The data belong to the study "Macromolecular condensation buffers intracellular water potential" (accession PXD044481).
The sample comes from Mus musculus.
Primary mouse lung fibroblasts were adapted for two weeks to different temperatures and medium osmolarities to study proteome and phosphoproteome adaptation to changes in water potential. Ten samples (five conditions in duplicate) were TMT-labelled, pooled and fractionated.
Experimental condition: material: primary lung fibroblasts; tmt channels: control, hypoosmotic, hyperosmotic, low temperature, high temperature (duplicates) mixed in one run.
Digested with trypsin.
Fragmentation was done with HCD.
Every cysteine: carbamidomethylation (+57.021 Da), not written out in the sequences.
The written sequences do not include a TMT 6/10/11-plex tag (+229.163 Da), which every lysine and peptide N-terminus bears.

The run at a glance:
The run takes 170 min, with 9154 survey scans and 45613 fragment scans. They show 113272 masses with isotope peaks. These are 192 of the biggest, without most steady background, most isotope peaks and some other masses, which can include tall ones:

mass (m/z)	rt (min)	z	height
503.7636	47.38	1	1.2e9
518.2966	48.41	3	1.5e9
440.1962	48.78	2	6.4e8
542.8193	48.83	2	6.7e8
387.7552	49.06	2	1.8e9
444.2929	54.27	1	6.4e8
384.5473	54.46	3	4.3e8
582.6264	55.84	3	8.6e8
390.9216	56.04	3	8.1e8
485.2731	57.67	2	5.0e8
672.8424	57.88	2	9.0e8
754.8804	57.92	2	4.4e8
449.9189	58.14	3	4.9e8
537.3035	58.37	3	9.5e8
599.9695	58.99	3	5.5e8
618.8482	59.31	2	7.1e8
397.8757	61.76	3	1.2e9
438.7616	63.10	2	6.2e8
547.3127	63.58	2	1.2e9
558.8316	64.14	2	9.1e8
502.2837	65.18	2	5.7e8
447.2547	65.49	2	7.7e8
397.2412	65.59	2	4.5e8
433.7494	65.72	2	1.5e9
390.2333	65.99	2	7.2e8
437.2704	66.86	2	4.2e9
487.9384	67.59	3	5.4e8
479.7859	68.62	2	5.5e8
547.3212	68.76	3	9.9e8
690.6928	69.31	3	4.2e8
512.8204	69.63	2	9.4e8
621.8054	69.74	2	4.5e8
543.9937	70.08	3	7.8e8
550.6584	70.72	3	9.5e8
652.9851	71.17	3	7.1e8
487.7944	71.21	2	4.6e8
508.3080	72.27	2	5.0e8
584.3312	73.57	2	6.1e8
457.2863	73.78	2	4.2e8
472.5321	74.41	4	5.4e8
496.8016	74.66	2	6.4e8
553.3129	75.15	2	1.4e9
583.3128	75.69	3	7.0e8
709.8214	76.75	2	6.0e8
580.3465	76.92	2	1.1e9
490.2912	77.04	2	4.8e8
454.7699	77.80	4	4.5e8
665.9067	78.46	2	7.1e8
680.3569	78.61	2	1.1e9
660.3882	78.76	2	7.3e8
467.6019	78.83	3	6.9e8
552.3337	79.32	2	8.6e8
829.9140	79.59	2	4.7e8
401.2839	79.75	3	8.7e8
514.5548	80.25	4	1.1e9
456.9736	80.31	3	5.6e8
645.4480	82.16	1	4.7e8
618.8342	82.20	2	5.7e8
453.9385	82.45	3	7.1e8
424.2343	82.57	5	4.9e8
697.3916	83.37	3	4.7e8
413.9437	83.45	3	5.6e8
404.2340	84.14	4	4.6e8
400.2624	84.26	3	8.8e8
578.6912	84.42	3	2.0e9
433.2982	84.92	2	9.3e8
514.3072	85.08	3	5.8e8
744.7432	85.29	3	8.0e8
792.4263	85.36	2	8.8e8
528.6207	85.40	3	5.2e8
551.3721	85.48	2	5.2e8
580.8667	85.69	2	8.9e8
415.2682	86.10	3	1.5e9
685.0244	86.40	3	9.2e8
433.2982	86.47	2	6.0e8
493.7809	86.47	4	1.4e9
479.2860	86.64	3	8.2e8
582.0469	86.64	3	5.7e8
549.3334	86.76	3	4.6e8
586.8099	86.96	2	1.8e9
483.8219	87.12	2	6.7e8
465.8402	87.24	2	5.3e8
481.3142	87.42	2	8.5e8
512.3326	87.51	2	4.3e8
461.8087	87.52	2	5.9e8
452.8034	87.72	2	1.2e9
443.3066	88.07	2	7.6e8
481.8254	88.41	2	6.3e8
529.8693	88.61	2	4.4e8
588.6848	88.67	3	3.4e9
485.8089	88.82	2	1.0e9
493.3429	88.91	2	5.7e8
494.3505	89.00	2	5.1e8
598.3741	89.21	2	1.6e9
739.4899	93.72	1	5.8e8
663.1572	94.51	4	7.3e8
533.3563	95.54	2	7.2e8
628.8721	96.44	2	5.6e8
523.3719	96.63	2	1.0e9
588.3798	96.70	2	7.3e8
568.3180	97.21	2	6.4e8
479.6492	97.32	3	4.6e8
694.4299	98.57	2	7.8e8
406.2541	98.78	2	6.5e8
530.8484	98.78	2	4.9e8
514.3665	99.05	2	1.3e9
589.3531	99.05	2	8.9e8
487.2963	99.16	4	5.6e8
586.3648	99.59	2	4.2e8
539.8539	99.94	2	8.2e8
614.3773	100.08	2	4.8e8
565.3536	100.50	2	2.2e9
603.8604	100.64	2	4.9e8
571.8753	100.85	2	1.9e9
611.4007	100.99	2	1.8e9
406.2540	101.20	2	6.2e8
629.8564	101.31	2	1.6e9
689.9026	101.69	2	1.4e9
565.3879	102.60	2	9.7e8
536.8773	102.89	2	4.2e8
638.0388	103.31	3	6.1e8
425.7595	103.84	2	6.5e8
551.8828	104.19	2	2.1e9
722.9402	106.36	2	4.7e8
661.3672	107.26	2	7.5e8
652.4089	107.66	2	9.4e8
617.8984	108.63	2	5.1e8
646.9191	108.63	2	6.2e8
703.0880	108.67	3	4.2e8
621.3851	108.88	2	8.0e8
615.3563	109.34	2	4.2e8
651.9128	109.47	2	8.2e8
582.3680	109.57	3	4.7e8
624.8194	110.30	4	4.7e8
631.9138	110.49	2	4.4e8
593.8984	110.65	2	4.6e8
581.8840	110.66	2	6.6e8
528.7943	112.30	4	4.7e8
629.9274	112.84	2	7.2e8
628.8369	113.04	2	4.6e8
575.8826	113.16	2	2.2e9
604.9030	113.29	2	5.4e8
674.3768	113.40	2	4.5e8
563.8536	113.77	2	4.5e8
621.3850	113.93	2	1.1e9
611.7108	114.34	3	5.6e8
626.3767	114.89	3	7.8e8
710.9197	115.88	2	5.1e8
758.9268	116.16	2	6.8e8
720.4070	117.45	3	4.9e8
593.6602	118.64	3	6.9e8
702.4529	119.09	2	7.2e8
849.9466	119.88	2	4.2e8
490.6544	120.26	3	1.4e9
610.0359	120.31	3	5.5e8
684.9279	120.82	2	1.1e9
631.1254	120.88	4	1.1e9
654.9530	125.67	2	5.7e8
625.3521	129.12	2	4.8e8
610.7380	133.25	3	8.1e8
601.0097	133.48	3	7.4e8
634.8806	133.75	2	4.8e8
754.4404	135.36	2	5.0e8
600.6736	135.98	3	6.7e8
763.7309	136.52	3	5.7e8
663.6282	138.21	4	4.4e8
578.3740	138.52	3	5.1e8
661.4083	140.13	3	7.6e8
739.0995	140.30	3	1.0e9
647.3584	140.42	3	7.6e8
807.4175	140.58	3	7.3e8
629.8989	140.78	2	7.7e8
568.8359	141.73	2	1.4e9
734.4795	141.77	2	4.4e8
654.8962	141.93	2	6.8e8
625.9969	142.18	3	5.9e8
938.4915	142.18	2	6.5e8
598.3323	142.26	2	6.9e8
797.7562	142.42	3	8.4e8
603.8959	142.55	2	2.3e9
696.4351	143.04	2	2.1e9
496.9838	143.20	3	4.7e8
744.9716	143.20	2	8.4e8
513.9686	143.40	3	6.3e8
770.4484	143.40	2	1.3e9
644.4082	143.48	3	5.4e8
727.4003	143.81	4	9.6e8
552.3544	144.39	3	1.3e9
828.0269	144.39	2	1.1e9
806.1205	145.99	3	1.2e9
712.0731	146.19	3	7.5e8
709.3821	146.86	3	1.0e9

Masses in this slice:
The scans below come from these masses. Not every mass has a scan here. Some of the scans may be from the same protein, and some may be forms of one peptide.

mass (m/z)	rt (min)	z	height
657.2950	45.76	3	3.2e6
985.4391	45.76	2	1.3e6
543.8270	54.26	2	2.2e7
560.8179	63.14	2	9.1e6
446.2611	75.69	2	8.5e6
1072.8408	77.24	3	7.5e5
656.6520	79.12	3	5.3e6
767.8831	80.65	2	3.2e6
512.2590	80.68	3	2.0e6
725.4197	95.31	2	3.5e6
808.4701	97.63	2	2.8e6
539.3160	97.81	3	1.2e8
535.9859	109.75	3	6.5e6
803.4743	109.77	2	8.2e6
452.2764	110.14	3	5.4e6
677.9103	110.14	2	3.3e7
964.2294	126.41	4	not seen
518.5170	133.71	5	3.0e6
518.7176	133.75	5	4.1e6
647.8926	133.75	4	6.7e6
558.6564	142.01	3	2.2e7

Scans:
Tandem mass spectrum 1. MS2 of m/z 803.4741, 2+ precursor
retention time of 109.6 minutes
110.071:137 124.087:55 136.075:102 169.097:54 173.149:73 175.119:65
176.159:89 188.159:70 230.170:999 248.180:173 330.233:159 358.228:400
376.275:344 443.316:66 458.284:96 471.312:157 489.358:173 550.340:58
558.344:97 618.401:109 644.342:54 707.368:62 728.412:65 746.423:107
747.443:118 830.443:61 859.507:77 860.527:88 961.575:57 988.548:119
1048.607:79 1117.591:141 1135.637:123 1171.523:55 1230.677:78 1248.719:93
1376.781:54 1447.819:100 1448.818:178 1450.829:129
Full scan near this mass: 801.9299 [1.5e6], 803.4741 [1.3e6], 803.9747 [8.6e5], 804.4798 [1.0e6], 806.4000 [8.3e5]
Annotation: 376.275 (y1); 489.358 (y2); 618.401 (y3); 747.443 (y4); 860.527 (y5); 961.575 (y6); 1048.607 (y7); 1135.637 (y8); 1248.719 (y9); 358.228 (b1); 471.312 (b2); 558.344 (b3); 746.423 (b5); 859.507 (b6); 988.548 (b7); 1117.591 (b8); 1230.677 (b9); 728.412 (b5-H2O); 330.233 (a1); 443.316 (a2); 230.170 (cleaved tag)
Rank 1: QLSSTIEELK (confidence 99%)

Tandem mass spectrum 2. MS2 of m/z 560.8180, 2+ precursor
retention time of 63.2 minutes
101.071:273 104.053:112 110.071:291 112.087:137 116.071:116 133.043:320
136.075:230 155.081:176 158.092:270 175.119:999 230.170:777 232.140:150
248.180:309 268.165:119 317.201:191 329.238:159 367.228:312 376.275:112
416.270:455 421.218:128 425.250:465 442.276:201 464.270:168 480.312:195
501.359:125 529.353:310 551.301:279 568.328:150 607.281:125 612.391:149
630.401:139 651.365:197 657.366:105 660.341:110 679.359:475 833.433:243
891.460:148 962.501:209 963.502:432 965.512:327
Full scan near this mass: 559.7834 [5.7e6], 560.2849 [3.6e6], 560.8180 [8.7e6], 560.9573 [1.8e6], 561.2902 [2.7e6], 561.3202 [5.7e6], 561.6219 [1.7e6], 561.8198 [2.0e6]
Annotation: 175.119 (y1); 442.276 (y4); 657.366 (y6); 317.201 (b1); 464.270 (b2); 551.301 (b3); 679.359 (b4); 833.433 (b6); 158.092 (y1-NH3); 425.250 (y4-NH3); 651.365 (a4); 268.165 (PGL internal); 101.071 (immonium Q); 112.087 (immonium R-NH3); 230.170 (cleaved tag)
Rank 1: SFSQPGLR (confidence 99%)

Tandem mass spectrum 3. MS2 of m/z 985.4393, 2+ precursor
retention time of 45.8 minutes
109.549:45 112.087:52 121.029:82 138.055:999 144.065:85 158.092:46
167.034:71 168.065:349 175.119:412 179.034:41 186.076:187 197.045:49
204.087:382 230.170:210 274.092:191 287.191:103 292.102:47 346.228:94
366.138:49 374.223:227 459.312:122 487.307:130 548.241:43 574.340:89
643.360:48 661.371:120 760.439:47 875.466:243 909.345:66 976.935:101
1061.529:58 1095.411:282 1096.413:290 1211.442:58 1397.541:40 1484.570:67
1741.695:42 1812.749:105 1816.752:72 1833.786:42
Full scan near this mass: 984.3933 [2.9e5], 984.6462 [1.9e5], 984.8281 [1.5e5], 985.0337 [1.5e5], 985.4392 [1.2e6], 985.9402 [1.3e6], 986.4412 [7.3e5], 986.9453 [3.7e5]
Annotation: 175.119 (y1); 548.241 (y5); 909.345 (y8); 1095.411 (y10); 287.191 (b1); 374.223 (b2); 487.307 (b3); 574.340 (b4); 661.371 (b5); 760.439 (b6); 875.466 (b7); 1061.529 (b9); 158.092 (y1-NH3); 643.360 (b5-H2O); 346.228 (a2); 459.312 (a3); 112.087 (immonium R-NH3); 230.170 (cleaved tag); 1096.413 (y10 M+1)
Rank 1: GSISSVDGESCNGSNDR (confidence 99%)

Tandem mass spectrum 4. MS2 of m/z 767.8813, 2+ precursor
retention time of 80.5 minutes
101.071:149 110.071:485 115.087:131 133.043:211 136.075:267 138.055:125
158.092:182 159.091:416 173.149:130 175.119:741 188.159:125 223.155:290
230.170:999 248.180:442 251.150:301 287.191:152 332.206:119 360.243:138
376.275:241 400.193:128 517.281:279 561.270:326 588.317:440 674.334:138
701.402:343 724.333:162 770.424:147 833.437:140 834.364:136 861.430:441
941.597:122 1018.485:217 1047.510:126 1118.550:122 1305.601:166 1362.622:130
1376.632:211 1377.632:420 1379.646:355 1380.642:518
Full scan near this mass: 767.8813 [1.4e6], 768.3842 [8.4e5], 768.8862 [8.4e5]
Annotation: 175.119 (y1); 674.334 (y6); 834.364 (y7); 1018.485 (y9); 287.191 (b1); 517.281 (b3); 588.317 (b4); 701.402 (b5); 861.430 (b6); 1047.510 (b7); 1118.550 (b8); 158.092 (y1-NH3); 400.193 (y4-NH3); 360.243 (a2); 833.437 (a6); 101.071 (immonium Q); 133.043 (immonium C(cam)); 159.091 (immonium W); 230.170 (cleaved tag)
Rank 1: GTEALCWAGGQR (confidence 99%)

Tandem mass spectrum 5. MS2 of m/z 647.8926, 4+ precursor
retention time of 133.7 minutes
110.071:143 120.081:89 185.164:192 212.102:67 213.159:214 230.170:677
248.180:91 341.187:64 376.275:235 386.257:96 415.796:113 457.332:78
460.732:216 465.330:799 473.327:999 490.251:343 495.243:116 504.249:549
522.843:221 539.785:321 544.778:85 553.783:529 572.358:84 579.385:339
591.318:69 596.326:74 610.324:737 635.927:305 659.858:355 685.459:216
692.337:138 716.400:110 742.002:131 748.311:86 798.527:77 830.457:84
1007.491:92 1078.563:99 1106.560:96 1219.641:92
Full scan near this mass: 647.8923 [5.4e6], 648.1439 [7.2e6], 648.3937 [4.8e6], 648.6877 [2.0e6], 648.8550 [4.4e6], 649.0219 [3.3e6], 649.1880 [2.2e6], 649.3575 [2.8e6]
Annotation: 376.275 (y1); 473.327 (y2); 415.796 (y3 2+); 465.330 (y4 2+); 522.843 (y5 2+); 579.385 (y6 2+); 635.927 (y7 2+); 685.459 (y8 2+); 742.002 (y9 2+); 460.732 (b5 2+); 1007.491 (b6); 504.249 (b6 2+); 1106.560 (b7); 553.783 (b7 2+); 1219.641 (b8); 610.324 (b8 2+); 659.858 (b9 2+); 716.400 (b10 2+); 830.457 (b12 2+); 692.337 (b3-NH3); 495.243 (b6-H2O 2+); 544.778 (b7-H2O 2+); 1078.563 (a7); 185.164 (VL-CO internal); 212.102 (PN internal); 213.159 (VL internal); 457.332 (VK internal); 572.358 (DVK internal); 230.170 (cleaved tag)
Rank 1: RYCPNSVLVIIDVKPK (confidence 99%)

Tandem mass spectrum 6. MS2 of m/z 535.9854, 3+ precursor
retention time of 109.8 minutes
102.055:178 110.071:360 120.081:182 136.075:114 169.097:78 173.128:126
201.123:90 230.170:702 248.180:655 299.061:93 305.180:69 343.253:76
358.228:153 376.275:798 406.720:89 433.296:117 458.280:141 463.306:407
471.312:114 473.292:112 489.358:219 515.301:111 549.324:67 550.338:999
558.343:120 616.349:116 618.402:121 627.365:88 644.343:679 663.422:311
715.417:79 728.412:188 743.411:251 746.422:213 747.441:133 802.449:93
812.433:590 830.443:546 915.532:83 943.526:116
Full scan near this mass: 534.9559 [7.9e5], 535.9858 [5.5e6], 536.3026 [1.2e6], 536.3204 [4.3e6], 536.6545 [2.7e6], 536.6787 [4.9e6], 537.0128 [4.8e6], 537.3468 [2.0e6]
Same neutral mass as scan 1, at another charge and at about the same time. Recurring here: scan 1's b1, b2, b3, b5, y1, y2, y3 and y4.
Annotation: 376.275 (y1); 489.358 (y2); 618.402 (y3); 747.441 (y4); 358.228 (b1); 471.312 (b2); 558.343 (b3); 746.422 (b5); 616.349 (y9-NH3 2+); 627.365 (b4-H2O); 728.412 (b5-H2O); 102.055 (immonium E); 230.170 (cleaved tag)
Rank 1: QLSSTIEELK (confidence 99%)

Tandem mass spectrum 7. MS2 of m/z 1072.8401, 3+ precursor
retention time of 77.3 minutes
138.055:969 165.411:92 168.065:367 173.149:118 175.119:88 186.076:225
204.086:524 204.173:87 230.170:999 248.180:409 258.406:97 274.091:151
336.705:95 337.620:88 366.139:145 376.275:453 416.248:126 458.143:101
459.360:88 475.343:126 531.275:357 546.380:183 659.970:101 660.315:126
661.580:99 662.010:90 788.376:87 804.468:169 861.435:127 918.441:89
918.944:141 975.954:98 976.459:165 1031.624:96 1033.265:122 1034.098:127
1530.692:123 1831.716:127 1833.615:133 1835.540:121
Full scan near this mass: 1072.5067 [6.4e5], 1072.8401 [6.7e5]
Annotation: 376.275 (y1); 475.343 (y2); 546.380 (y3); 804.468 (y5); 416.248 (b1); 531.275 (b2); 660.315 (b3); 788.376 (b4); 976.459 (b6); 918.441 (b12 2+); 975.954 (b13 2+); 230.170 (cleaved tag); 918.944 (b12 2+ M+1)
Rank 1: WDEQTSNTKGDDDEESDEEAVK via the M+2 peak (confidence 98%)

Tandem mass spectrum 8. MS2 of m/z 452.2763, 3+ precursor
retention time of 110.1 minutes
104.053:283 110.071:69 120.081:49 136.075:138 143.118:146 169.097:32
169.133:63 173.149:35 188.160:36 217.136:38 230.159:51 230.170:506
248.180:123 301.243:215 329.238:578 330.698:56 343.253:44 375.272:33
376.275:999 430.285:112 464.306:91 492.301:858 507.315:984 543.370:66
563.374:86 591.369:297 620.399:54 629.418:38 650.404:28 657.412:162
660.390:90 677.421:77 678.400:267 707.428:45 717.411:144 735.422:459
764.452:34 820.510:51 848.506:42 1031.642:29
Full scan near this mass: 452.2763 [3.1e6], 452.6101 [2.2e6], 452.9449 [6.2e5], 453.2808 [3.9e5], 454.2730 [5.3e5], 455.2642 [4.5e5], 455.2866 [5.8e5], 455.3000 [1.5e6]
Annotation: 376.275 (y1); 507.315 (y2); 620.399 (y3); 677.421 (y4); 764.452 (y5); 329.238 (b1); 492.301 (b2); 591.369 (b3); 678.400 (b4); 735.422 (b5); 848.506 (b6); 330.698 (y4-NH3 2+); 660.390 (b4-H2O); 717.411 (b5-H2O); 301.243 (a1); 464.306 (a2); 563.374 (a3); 650.404 (a4); 707.428 (a5); 820.510 (a6); 104.053 (immonium M); 136.075 (immonium Y); 230.170 (cleaved tag)
Rank 1: VYVSGLMK (confidence 99%)

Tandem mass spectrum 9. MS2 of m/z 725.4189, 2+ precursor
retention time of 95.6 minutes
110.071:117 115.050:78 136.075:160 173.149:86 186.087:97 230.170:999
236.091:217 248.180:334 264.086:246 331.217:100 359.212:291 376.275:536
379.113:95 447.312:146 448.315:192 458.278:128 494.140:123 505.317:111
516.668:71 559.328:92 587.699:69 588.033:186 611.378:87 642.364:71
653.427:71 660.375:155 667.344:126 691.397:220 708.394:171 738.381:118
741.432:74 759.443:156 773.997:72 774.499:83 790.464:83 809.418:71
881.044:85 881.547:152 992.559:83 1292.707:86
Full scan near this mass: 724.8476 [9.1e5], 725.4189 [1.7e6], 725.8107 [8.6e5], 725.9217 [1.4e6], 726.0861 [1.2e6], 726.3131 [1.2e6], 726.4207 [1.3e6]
Annotation: 376.275 (y1); 505.317 (y2); 691.397 (y3); 790.464 (y4); 992.559 (y6); 359.212 (b1); 458.278 (b2); 559.328 (b3); 660.375 (b4); 759.443 (b5); 642.364 (b4-H2O); 741.432 (b5-H2O); 331.217 (a1); 230.170 (cleaved tag)
Rank 1: EVTTVWEK (confidence 99%)

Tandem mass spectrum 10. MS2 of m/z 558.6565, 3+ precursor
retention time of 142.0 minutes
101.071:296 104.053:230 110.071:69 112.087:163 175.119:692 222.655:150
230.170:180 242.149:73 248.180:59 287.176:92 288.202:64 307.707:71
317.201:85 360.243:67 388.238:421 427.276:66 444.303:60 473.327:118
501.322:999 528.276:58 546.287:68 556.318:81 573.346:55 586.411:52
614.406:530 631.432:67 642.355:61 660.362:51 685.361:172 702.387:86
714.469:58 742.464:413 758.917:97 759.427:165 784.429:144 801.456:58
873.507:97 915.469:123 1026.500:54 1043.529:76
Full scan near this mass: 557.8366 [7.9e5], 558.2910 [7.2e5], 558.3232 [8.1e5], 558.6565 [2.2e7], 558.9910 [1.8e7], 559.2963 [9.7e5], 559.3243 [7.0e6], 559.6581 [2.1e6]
Annotation: 175.119 (y1); 444.303 (y3); 222.655 (y3 2+); 573.346 (y4); 287.176 (y4 2+); 702.387 (y5); 801.456 (y6); 317.201 (b1); 388.238 (b2); 501.322 (b3); 614.406 (b4); 742.464 (b5); 873.507 (b6); 427.276 (y3-NH3); 556.318 (y4-NH3); 685.361 (y5-NH3); 784.429 (y6-NH3); 915.469 (y7-NH3); 1043.529 (y8-NH3); 360.243 (a2); 473.327 (a3); 586.411 (a4); 714.469 (a5); 242.149 (LQ internal); 528.276 (EELR internal); 101.071 (immonium Q); 104.053 (immonium M); 112.087 (immonium R-NH3); 230.170 (cleaved tag)
Rank 1: SALLQMVEELRR (confidence 99%)

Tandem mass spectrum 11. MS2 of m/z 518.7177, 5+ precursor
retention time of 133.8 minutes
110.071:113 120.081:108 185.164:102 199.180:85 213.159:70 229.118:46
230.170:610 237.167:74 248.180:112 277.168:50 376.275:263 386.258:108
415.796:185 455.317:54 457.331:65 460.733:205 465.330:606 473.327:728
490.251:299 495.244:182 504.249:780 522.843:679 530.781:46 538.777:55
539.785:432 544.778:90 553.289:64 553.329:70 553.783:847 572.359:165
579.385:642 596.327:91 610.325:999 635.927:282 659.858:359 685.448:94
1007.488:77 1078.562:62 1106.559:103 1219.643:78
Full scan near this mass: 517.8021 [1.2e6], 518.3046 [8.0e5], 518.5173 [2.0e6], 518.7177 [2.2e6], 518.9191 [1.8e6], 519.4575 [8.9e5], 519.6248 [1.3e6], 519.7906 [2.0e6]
Annotation: 376.275 (y1); 473.327 (y2); 237.167 (y2 2+); 415.796 (y3 2+); 465.330 (y4 2+); 522.843 (y5 2+); 579.385 (y6 2+); 635.927 (y7 2+); 460.733 (b5 2+); 1007.488 (b6); 504.249 (b6 2+); 1106.559 (b7); 553.783 (b7 2+); 1219.643 (b8); 610.325 (b8 2+); 659.858 (b9 2+); 455.317 (y2-H2O); 495.244 (b6-H2O 2+); 544.778 (b7-H2O 2+); 1078.562 (a7); 185.164 (VL-CO internal); 213.159 (VL internal); 229.118 (ID internal); 457.331 (VK internal); 572.359 (DVK internal); 230.170 (cleaved tag)
Rank 1: RYCPNSVLVIIDVKPK via the M+1 peak (confidence 99%)

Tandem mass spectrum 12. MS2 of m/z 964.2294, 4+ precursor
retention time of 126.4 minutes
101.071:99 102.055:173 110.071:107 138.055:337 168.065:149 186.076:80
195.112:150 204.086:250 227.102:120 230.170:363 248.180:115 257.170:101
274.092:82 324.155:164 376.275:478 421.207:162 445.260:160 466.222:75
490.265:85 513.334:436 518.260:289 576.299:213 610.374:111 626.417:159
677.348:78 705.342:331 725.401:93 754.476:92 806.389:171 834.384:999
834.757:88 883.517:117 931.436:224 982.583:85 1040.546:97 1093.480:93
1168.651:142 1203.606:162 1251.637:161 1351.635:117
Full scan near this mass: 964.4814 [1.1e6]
Annotation: 376.275 (y1); 513.334 (y2); 257.170 (y2 2+); 626.417 (y3); 754.476 (y4); 883.517 (y5); 982.583 (y6); 1168.651 (y8); 1251.637 (y21 2+); 834.757 (y21 3+); 445.260 (b2); 576.299 (b3); 705.342 (b4); 834.384 (b5); 931.436 (b6); 1351.635 (b10); 677.348 (a4); 806.389 (a5); 195.112 (PP internal); 227.102 (EP internal); 324.155 (EPP internal); 421.207 (EPPP internal); 518.260 (PPPPE internal); 101.071 (immonium Q); 102.055 (immonium E); 110.071 (immonium H); 230.170 (cleaved tag)
Rank 1: SQMEEPPPPEPPAGPSEAEEQLQGEVEQLHK via the M+1 peak (confidence 90%)

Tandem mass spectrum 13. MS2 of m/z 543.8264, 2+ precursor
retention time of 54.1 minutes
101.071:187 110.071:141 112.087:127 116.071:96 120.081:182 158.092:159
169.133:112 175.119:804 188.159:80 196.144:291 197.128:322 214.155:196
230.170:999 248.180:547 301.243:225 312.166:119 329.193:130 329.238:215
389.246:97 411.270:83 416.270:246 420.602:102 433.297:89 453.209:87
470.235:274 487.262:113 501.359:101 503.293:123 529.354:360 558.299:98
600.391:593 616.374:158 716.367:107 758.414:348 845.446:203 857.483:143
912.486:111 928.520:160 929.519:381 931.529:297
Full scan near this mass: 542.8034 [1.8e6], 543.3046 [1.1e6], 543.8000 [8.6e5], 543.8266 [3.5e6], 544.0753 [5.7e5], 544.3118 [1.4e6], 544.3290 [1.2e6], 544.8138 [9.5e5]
Annotation: 175.119 (y1); 487.262 (y4); 558.299 (y5); 758.414 (y7); 329.238 (b1); 416.270 (b2); 529.354 (b3); 600.391 (b4); 158.092 (y1-NH3); 470.235 (y4-NH3); 301.243 (a1); 501.359 (a3); 101.071 (immonium Q); 112.087 (immonium R-NH3); 230.170 (cleaved tag)
Rank 1: VSIAPSQR (confidence 99%)

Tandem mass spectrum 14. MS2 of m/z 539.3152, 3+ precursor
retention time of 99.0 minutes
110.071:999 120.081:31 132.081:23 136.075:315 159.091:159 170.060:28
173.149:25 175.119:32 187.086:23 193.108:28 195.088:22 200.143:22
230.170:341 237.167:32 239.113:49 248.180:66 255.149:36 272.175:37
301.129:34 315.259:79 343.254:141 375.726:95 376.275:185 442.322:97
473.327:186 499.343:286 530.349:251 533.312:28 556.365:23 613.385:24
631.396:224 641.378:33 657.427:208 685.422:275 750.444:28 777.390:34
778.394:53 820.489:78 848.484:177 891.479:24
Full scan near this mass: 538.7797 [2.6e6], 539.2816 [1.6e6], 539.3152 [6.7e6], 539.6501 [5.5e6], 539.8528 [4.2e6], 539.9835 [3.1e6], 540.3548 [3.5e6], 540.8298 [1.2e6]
Annotation: 376.275 (y1); 473.327 (y2); 237.167 (y2 2+); 530.349 (y3); 631.396 (y4); 343.254 (b1); 442.322 (b2); 499.343 (b3); 685.422 (b4); 848.484 (b5); 613.385 (y4-H2O); 750.444 (y5-H2O); 375.726 (y5-H2O 2+); 315.259 (a1); 657.427 (a4); 820.489 (a5); 533.312 (prec-H2O 3+); 239.113 (HT internal); 301.129 (YH internal); 110.071 (immonium H); 136.075 (immonium Y); 159.091 (immonium W); 230.170 (cleaved tag)
Rank 1: IVGWYHTGPK (confidence 99%)

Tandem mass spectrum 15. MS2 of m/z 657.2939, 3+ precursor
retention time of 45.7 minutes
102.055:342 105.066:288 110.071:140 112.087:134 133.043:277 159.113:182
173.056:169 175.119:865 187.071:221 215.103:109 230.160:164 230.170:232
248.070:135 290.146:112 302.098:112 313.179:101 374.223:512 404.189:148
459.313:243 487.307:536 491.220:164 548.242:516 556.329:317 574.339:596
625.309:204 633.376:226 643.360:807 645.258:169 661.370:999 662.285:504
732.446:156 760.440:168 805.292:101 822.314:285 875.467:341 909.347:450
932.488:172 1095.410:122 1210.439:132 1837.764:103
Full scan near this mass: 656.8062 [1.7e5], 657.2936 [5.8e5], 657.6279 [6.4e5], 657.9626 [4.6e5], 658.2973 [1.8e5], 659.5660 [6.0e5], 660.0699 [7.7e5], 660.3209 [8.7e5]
The same neutral mass as scan 3, in a different charge state and at about the same time. The peaks in common include scan 3's b4, b5, b6, b7, y1, y5, y8 and y10.
Annotation: 175.119 (y1); 290.146 (y2); 404.189 (y3); 491.220 (y4); 548.242 (y5); 662.285 (y6); 822.314 (y7); 909.347 (y8); 1095.410 (y10); 1210.439 (y11); 374.223 (b2); 487.307 (b3); 574.339 (b4); 661.370 (b5); 760.440 (b6); 875.467 (b7); 932.488 (b8); 645.258 (y6-NH3); 805.292 (y7-NH3); 556.329 (b4-H2O); 643.360 (b5-H2O); 459.313 (a3); 633.376 (a5); 732.446 (a6); 173.056 (DG internal); 187.071 (GE internal); 215.103 (VD internal); 248.070 (SC internal); 302.098 (DGE internal); 102.055 (immonium E); 112.087 (immonium R-NH3); 133.043 (immonium C(cam)); 230.170 (cleaved tag)
Rank 1: GSISSVDGESCNGSNDR (confidence 99%)

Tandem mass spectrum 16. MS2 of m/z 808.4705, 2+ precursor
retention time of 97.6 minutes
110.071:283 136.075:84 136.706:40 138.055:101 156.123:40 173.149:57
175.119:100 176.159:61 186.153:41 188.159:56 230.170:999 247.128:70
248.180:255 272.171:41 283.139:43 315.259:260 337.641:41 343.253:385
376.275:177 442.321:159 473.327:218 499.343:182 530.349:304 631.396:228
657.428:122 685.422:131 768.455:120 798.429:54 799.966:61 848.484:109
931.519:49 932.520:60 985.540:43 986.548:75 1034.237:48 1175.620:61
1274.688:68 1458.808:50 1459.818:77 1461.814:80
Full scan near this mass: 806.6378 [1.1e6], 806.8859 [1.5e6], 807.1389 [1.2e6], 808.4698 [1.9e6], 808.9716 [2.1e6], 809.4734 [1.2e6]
Same neutral mass as scan 14, at another charge. The peaks in common include that scan's b2, b3, b4, b5, y1, y2, y3 and y4.
Annotation: 376.275 (y1); 473.327 (y2); 530.349 (y3); 631.396 (y4); 768.455 (y5); 931.519 (y6); 343.253 (b1); 442.321 (b2); 499.343 (b3); 685.422 (b4); 848.484 (b5); 985.540 (b6); 315.259 (a1); 657.428 (a4); 110.071 (immonium H); 136.075 (immonium Y); 230.170 (cleaved tag)
Rank 1: IVGWYHTGPK (confidence 99%)

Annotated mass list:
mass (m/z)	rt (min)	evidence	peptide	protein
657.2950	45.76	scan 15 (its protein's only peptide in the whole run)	GSISSVDGESCNGSNDR	Tbc1d23 (rests on one peptide)
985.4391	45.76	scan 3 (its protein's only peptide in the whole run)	GSISSVDGESCNGSNDR	Tbc1d23 (rests on one peptide)
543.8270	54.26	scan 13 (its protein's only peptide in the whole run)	VSIAPSQR	Prpf3 (rests on one peptide)
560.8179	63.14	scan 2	SFSQPGLR	Tbc1d1
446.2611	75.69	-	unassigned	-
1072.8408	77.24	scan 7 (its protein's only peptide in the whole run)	WDEQTSNTKGDDDEESDEEAVK via the M+2 peak	Prpf3 (rests on one peptide)
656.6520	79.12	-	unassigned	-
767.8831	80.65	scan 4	GTEALCWAGGQR	Utp4
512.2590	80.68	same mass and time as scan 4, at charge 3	GTEALCWAGGQR	Utp4
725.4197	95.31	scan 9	EVTTVWEK	Tbc1d1
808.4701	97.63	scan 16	IVGWYHTGPK	Psmd7
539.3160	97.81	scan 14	IVGWYHTGPK	Psmd7
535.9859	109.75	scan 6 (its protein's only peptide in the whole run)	QLSSTIEELK	Golga2 (rests on one peptide)
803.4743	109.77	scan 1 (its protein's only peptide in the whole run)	QLSSTIEELK	Golga2 (rests on one peptide)
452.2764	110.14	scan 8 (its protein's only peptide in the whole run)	VYVSGLMK	Apmap (rests on one peptide)
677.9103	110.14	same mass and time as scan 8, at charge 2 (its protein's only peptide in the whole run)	VYVSGLMK	Apmap (rests on one peptide)
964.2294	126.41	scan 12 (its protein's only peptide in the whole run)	SQMEEPPPPEPPAGPSEAEEQLQGEVEQLHK via the M+1 peak	Golga2 (rests on one peptide)
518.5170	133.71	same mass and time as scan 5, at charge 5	RYCPNSVLVIIDVKPK	Psmd7
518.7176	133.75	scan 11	RYCPNSVLVIIDVKPK via the M+1 peak	Psmd7
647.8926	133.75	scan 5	RYCPNSVLVIIDVKPK	Psmd7
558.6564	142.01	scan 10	SALLQMVEELRR	Tbc1d1

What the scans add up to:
- Scans 1, 6 and 12: 2 peptides of Golgin subfamily A member 2 (Golga2, Q921M4). These scans cover residues 175-184 and 444-474 of its 999 residues.
- Scans 2, 9 and 10: 3 peptides of TBC1 domain family member 1 (Tbc1d1, Q60949). These scans cover residues 229-236, 856-863 and 1224-1235 of its 1255 residues.
- Scans 5, 11, 14 and 16: 2 peptides of 26S proteasome non-ATPase regulatory subunit 7 (Psmd7, P26516). These scans cover residues 91-100 and 114-129 of its 321 residues.
- Scans 7 and 13: 2 peptides of U4/U6 small nuclear ribonucleoprotein Prp3 (Prpf3, Q922U1). These scans cover residues 315-322 and 604-625 of its 683 residues.